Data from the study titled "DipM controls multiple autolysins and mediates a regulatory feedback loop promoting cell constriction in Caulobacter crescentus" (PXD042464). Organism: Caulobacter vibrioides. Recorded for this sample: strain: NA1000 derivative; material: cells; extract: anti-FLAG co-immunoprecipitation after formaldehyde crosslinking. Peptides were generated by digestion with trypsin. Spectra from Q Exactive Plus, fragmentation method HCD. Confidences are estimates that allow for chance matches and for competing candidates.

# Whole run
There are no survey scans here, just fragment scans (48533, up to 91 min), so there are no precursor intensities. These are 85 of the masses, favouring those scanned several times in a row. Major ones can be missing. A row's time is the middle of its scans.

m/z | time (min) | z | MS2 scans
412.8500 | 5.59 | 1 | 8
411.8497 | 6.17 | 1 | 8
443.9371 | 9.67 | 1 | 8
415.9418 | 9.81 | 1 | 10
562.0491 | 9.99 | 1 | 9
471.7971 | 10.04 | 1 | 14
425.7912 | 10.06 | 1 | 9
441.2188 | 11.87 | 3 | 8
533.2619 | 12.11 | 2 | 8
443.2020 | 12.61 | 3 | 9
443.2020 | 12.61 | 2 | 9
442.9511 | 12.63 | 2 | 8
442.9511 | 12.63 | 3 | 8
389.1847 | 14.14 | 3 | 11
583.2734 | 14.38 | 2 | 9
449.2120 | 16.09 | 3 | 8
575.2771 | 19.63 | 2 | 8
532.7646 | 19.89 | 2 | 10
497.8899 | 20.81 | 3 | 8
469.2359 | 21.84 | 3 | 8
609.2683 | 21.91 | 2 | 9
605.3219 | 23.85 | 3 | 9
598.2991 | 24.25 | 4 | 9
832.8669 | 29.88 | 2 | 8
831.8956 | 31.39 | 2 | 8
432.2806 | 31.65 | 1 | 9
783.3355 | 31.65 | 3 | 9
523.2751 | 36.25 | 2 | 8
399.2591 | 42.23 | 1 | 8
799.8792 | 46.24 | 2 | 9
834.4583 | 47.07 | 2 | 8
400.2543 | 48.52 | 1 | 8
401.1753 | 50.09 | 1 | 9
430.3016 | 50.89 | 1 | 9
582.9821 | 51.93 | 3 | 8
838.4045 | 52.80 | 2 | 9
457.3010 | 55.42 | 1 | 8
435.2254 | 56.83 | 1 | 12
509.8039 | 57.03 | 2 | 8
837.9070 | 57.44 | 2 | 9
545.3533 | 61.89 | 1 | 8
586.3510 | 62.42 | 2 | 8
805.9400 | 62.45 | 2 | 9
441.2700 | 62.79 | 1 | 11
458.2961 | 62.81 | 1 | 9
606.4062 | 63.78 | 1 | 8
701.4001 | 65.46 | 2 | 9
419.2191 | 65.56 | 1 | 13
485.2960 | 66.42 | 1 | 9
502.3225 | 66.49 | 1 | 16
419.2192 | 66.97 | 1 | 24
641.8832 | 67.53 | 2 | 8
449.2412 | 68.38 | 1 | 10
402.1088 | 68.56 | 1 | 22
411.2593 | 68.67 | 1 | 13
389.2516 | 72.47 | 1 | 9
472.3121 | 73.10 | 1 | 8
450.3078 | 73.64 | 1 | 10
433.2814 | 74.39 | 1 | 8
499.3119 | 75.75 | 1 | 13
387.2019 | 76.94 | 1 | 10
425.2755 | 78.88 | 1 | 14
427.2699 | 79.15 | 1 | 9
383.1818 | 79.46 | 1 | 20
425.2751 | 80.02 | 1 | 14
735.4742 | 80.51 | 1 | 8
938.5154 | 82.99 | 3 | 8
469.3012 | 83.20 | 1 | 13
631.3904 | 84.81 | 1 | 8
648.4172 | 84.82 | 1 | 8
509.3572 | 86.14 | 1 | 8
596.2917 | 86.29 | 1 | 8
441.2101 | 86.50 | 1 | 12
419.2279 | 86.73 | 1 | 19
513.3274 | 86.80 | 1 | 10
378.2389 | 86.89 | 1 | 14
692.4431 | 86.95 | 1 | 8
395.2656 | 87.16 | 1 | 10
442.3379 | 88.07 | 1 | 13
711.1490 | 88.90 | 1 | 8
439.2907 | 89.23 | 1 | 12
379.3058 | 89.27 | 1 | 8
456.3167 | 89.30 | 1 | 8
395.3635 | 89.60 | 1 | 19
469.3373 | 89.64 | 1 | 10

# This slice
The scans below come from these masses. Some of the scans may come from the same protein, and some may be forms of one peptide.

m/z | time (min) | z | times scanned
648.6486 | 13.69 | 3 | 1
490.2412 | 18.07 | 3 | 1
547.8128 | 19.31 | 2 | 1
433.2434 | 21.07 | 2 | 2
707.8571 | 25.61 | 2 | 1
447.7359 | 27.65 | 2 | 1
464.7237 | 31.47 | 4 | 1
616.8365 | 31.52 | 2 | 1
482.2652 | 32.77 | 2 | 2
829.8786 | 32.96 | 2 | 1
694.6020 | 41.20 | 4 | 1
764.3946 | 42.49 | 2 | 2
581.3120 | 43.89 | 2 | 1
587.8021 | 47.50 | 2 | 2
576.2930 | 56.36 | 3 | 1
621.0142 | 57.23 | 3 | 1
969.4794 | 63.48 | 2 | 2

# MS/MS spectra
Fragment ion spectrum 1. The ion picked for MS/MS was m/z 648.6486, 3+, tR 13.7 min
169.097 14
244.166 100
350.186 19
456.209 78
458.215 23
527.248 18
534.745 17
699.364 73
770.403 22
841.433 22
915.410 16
What each peak is:
169.097 → AP internal
244.166 → y2
350.186 → y7++
456.209 → PATAD internal
458.215 → b9++
699.364 → y7
770.403 → y8
841.433 → y9
915.410 → b9
ID: DDSTRAPATSTAAPATADPK, highly likely, 90%

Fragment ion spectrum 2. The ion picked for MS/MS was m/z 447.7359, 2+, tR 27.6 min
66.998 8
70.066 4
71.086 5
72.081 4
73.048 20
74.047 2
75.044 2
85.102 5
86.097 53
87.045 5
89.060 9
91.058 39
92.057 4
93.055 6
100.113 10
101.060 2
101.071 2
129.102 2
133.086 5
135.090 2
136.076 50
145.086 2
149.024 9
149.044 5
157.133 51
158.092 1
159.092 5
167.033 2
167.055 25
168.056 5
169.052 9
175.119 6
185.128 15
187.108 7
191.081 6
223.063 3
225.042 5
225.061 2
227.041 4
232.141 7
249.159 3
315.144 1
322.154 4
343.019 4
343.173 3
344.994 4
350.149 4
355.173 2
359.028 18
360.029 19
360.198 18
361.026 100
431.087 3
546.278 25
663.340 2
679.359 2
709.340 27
What each peak is:
86.097 → imm L/I
101.071 → imm Q
136.076 → imm Y
157.133 → a2
158.092 → y1-NH3
159.092 → imm W
175.119 → y1
185.128 → b2
232.141 → y2
315.144 → WQ internal
322.154 → YW-CO internal
343.173 → y3-NH3
350.149 → YW internal
355.173 → y5++
360.198 → y3
546.278 → y4
709.340 → y5
ID: ALYWQGR with an M+1 precursor, highly likely, 85%

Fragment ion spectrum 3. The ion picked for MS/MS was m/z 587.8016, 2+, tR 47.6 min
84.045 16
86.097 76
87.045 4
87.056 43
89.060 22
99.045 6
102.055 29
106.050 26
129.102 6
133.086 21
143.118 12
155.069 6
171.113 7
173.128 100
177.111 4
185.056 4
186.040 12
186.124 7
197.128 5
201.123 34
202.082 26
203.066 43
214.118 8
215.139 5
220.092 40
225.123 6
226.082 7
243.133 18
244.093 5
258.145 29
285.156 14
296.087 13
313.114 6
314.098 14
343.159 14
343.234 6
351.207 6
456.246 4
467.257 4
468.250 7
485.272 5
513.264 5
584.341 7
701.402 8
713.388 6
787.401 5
What each peak is:
84.045 → imm E-H2O
86.097 → imm L/I
87.056 → imm N
102.055 → imm E
106.050 → y1
143.118 → LG-CO internal
171.113 → LG internal
173.128 → a2
186.124 → NV-CO internal
201.123 → b2
202.082 → y2-H2O
203.066 → y2-NH3
214.118 → NV internal
215.139 → EL-CO internal
220.092 → y2
225.123 → EL-H2O internal
226.082 → EN-H2O internal
243.133 → EL internal
244.093 → EN internal
258.145 → b3
285.156 → GLN internal
343.159 → NVE internal
456.246 → LNVE internal
467.257 → b5-H2O
468.250 → b5-NH3
485.272 → b5
584.341 → b6
713.388 → b7
ID: SLGLNVELENS, almost certain, 99%

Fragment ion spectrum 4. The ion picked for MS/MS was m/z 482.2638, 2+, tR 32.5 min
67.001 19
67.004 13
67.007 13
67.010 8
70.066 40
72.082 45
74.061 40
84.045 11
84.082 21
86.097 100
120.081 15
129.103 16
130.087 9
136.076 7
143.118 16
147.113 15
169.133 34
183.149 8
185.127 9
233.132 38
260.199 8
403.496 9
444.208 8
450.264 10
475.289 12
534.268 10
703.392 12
What each peak is:
84.045 → imm Q-NH3
84.082 → imm K-NH3
86.097 → imm L/I
129.103 → y1-H2O
130.087 → y1-NH3
147.113 → y1
233.132 → a2
260.199 → y2
444.208 → DLSQ internal
450.264 → parent-CH4SO++
475.289 → y4
703.392 → y6
ID: M(ox)IDLSQIK, almost certain, 99%

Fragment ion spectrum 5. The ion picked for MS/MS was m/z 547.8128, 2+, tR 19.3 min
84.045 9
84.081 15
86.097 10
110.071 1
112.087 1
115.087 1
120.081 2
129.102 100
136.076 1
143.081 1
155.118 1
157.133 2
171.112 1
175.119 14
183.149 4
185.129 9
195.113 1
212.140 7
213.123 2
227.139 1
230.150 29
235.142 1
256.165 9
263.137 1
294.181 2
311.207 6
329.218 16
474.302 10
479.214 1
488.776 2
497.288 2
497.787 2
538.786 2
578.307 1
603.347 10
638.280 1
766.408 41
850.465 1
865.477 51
What each peak is:
84.045 → imm E-H2O
84.081 → imm K-NH3
86.097 → imm L/I
112.087 → imm R-NH3
136.076 → imm Y
175.119 → y1
212.140 → b2-H2O
213.123 → b2-NH3
230.150 → b2
235.142 → VY-CO internal
263.137 → VY internal
311.207 → b3-H2O
329.218 → b3
474.302 → y4
479.214 → VYES internal
488.776 → y8-NH3++
497.288 → y8++
497.787 → y8++ isotope
603.347 → y5
766.408 → y6
865.477 → y7
ID: TKVYESIVR, almost certain, 99%

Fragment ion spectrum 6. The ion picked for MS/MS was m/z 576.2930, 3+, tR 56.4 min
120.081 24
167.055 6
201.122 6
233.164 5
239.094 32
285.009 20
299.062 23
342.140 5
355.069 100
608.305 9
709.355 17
What each peak is:
120.081 → imm F
342.140 → b4-H2O
608.305 → y5
709.355 → y6
ID: SGQSILFDGLTGEQFK, about even, 60%

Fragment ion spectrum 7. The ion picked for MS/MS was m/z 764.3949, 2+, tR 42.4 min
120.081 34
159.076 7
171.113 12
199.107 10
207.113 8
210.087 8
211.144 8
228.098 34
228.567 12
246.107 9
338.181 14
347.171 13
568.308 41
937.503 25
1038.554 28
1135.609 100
What each peak is:
120.081 → imm F
159.076 → b2
171.113 → PT-CO internal
199.107 → PT internal
228.098 → b3-H2O
246.107 → b3
338.181 → y2
568.308 → y10++
937.503 → y8
1038.554 → y9
1135.609 → y10
ID: ASSFPTGTSLQIYR, highly likely, 90%

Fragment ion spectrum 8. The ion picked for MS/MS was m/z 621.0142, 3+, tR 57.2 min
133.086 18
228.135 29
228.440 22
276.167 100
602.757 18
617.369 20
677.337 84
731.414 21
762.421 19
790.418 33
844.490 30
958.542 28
What each peak is:
228.135 → LN internal
276.167 → y2
617.369 → y5
677.337 → b6
731.414 → y6
790.418 → b7
844.490 → y7
958.542 → y8
ID: RATYGQLLNLNLLDTR, highly likely, 90%

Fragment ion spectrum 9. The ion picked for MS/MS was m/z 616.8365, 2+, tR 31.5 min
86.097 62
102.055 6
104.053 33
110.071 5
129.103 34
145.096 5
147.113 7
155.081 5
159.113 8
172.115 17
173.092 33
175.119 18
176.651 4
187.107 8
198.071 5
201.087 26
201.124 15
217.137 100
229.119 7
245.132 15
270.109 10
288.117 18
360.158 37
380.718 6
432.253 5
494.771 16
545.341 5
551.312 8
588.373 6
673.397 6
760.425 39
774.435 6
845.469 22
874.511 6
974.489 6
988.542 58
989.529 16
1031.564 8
What each peak is:
86.097 → imm L/I
102.055 → imm E
104.053 → imm M
175.119 → y1
201.124 → LS internal
217.137 → a2
229.119 → ID internal
245.132 → b2
360.158 → b3
380.718 → y6++
432.253 → y3
494.771 → y8++
545.341 → y4
551.312 → y9++
673.397 → y5
760.425 → y6
988.542 → y8
ID: MIDLSQIKER, almost certain, 99%

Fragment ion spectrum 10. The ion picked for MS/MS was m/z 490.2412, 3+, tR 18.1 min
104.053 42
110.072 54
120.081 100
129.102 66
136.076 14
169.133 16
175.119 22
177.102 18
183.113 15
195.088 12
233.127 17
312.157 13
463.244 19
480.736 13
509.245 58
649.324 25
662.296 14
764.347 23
What each peak is:
110.072 → imm H
175.119 → y1
195.088 → b2
312.157 → PVD internal
463.244 → y3
480.736 → y7++
509.245 → b6
649.324 → y4
764.347 → y5
ID: HGVGSAPVDWC(cam)KR, almost certain, 99%

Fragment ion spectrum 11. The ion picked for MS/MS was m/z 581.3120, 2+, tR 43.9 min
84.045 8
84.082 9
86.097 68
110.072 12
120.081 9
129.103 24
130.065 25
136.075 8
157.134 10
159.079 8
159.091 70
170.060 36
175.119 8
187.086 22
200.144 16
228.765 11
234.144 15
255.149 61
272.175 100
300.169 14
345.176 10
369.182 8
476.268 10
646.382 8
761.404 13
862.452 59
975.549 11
What each peak is:
84.045 → imm E-H2O
84.082 → imm K-NH3
86.097 → imm L/I
129.103 → y1-H2O
159.091 → imm W
234.144 → y2
272.175 → a2
300.169 → b2
345.176 → y3-H2O
476.268 → y4
646.382 → y6
761.404 → y7
862.452 → y8
975.549 → y9
ID: WLTN(deam)GLIESK, almost certain, 98%

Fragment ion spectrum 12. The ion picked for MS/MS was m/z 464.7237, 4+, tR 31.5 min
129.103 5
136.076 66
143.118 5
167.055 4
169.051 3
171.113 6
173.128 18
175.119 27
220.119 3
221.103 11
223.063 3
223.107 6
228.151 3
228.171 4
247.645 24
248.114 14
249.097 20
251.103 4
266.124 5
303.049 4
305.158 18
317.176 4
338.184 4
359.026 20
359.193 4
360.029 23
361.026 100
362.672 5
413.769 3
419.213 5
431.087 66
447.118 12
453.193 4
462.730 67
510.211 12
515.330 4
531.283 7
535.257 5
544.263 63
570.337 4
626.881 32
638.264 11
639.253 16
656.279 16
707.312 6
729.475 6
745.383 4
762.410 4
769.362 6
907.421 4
What each peak is:
136.076 → imm Y
175.119 → y1
223.107 → YS-CO internal
247.645 → y3++
248.114 → b2-H2O
249.097 → b2-NH3
251.103 → YS internal
266.124 → b2
305.158 → y4++
362.672 → y5++
419.213 → y6++
462.730 → y7++
510.211 → b5-NH3
535.257 → y8-H2O++
544.263 → y8++
638.264 → b6-H2O
639.253 → b6-NH3
656.279 → b6
707.312 → y5-NH3
769.362 → b7
907.421 → y7-NH3
ID: QHFGGEIYSLDDYRR, almost certain, 99%

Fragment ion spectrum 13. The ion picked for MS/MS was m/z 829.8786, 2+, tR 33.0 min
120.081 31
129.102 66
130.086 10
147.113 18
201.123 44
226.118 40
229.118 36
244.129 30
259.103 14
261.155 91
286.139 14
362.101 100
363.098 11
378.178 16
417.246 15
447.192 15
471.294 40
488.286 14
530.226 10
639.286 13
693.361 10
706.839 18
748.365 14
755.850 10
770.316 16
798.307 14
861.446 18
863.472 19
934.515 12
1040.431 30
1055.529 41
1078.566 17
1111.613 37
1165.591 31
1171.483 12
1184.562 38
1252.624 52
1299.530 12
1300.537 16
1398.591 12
What each peak is:
129.102 → y1-H2O
130.086 → y1-NH3
147.113 → y1
201.123 → DI-CO internal
229.118 → DI internal
244.129 → y2-NH3
261.155 → y2
362.101 → b3
417.246 → y4
447.192 → b8-H2O++
488.286 → y5
706.839 → y13++
748.365 → y7
755.850 → y14-NH3++
770.316 → a7
798.307 → b7
861.446 → y8
1040.431 → b9
1055.529 → y10
1171.483 → b10
1184.562 → y11
1299.530 → b12
1300.537 → b12 isotope
1398.591 → b13
ID: MDDIEGHLEMAGVNK, almost certain, 99%

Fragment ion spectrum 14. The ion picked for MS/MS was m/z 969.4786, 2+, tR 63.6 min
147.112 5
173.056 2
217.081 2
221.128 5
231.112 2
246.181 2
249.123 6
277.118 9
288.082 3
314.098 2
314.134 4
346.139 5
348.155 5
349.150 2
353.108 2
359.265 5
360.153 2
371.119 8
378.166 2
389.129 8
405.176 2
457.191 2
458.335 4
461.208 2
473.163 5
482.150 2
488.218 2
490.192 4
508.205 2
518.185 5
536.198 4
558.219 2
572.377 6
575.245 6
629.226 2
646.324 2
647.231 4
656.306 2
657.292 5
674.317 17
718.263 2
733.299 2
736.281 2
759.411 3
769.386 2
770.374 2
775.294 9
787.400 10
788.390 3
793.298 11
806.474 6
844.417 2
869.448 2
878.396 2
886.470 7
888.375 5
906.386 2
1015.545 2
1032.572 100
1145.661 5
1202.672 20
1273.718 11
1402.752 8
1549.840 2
What each peak is:
147.112 → y1
173.056 → b2
217.081 → DT internal
221.128 → TF-CO internal
231.112 → TF-H2O internal
246.181 → y2
249.123 → TF internal
277.118 → FE internal
288.082 → b3
314.134 → PES internal
348.155 → FEA internal
349.150 → SFN internal
359.265 → y3
360.153 → TFE-H2O internal
371.119 → b4-H2O
378.166 → TFE internal
389.129 → b4
405.176 → FEAG internal
458.335 → y4
508.205 → a5
518.185 → b5-H2O
536.198 → b5
572.377 → y5
575.245 → PESFN internal
647.231 → b6-H2O
674.317 → PESFNV internal
718.263 → b7-H2O
736.281 → b7
775.294 → b8-H2O
793.298 → b8
806.474 → y7
888.375 → b9-H2O
906.386 → b9
1015.545 → y9-NH3
1032.572 → y9
1145.661 → y10
1202.672 → y11
1273.718 → y12
1402.752 → y13
1549.840 → y14
ID: GDDTFEAGIPESFNVLVK, almost certain, 99%

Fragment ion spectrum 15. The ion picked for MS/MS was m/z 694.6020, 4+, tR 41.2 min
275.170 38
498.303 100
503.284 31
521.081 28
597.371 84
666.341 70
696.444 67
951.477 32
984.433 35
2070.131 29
What each peak is:
275.170 → y3
498.303 → b5
503.284 → y5
597.371 → b6
666.341 → y6
696.444 → b7
951.477 → y9
ID: KVGNVVVLTGDEHQNYAGDLYLDGAK, highly likely, 90%

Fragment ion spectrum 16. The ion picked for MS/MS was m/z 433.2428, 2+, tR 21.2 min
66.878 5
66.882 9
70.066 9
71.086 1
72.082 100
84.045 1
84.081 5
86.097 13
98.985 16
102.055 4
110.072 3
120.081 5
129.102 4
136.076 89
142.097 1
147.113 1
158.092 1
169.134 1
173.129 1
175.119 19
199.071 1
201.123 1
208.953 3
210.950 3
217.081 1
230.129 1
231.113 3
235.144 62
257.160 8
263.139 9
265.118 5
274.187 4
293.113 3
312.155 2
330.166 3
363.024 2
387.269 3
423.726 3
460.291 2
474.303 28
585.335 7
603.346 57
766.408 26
Against scan 5, the neutral mass is about 229.14 Da lighter. Recurring here: that scan's y1, y4, y5 and y6.
What each peak is:
72.082 → imm V
84.045 → imm E-H2O
86.097 → imm L/I
102.055 → imm E
136.076 → imm Y
158.092 → y1-NH3
173.129 → SI-CO internal
175.119 → y1
199.071 → ES-H2O internal
201.123 → SI internal
217.081 → ES internal
235.144 → a2
257.160 → y2-NH3
263.139 → b2
265.118 → YE-CO internal
274.187 → y2
293.113 → YE internal
312.155 → ESI-H2O internal
330.166 → ESI internal
387.269 → y3
474.303 → y4
585.335 → y5-H2O
603.346 → y5
766.408 → y6
ID: VYESIVR, almost certain, 99%

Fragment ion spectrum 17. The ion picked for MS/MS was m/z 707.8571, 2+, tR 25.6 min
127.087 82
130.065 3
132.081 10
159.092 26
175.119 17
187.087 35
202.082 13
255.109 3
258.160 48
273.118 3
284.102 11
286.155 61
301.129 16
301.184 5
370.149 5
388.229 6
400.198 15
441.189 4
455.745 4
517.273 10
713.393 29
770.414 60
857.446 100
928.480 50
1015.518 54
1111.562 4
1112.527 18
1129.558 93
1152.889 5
What each peak is:
159.092 → imm W
175.119 → y1
202.082 → NS internal
255.109 → NSA-H2O internal
258.160 → a2
273.118 → NSA internal
286.155 → b2
301.129 → WN internal
388.229 → y3
400.198 → b3
517.273 → y4
713.393 → y6
770.414 → y7
857.446 → y8
928.480 → y9
1015.518 → y10
1112.527 → y11-NH3
1129.558 → y11
ID: VWNSASGPVENVR, almost certain, 99%

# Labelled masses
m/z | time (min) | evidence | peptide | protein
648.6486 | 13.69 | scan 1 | DDSTRAPATSTAAPATADPK | pstB
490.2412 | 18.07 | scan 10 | HGVGSAPVDWC(cam)KR | argJ
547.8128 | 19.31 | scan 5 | TKVYESIVR | rpoB
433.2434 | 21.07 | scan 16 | VYESIVR | rpoB
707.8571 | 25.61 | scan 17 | VWNSASGPVENVR | Alkaline phosphatase (A0A0H3C7W8)
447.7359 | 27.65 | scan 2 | ALYWQGR with an M+1 precursor | sdpA
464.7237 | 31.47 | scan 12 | QHFGGEIYSLDDYRR | Alkaline phosphatase (A0A0H3C7W8)
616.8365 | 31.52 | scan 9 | MIDLSQIKER | DUF2171 domain-containing protein (A0A0H3C7U6)
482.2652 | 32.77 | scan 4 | M(ox)IDLSQIK | DUF2171 domain-containing protein (A0A0H3C7U6)
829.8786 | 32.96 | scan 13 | MDDIEGHLEMAGVNK | rpoB
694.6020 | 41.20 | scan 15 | KVGNVVVLTGDEHQNYAGDLYLDGAK | Alkaline phosphatase (A0A0H3C7W8)
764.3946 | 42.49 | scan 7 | ASSFPTGTSLQIYR | Alkaline phosphatase (A0A0H3C7W8)
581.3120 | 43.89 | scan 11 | WLTN(deam)GLIESK | Alkaline phosphatase (A0A0H3C7W8)
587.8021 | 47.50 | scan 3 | SLGLNVELENS | rpoB
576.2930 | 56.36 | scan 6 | SGQSILFDGLTGEQFK (uncertain) | rpoB, if the peptide is right
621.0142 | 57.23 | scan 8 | RATYGQLLNLNLLDTR | Alkaline phosphatase (A0A0H3C7W8)
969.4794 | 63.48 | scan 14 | GDDTFEAGIPESFNVLVK | rpoB

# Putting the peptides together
- Scans 3, 5, 13, 14 and 16: 5 peptides of DNA-directed RNA polymerase subunit beta (rpoB, B8GZW7). These scans cover residues 1206-1220, 1316-1342 and 1346-1356 of its 1356 residues. Scan 6 may belong here too.
- Scans 4 and 9: 2 peptides of DUF2171 domain-containing protein (CCNA_01601, A0A0H3C7U6). These scans cover residues 1-10 of its 78 residues.
- Scans 7, 8, 11, 12, 15 and 17: 6 peptides of Alkaline phosphatase (CCNA_01636, A0A0H3C7W8). These scans cover residues 199-226, 292-321, 354-363 and 411-436 of its 528 residues.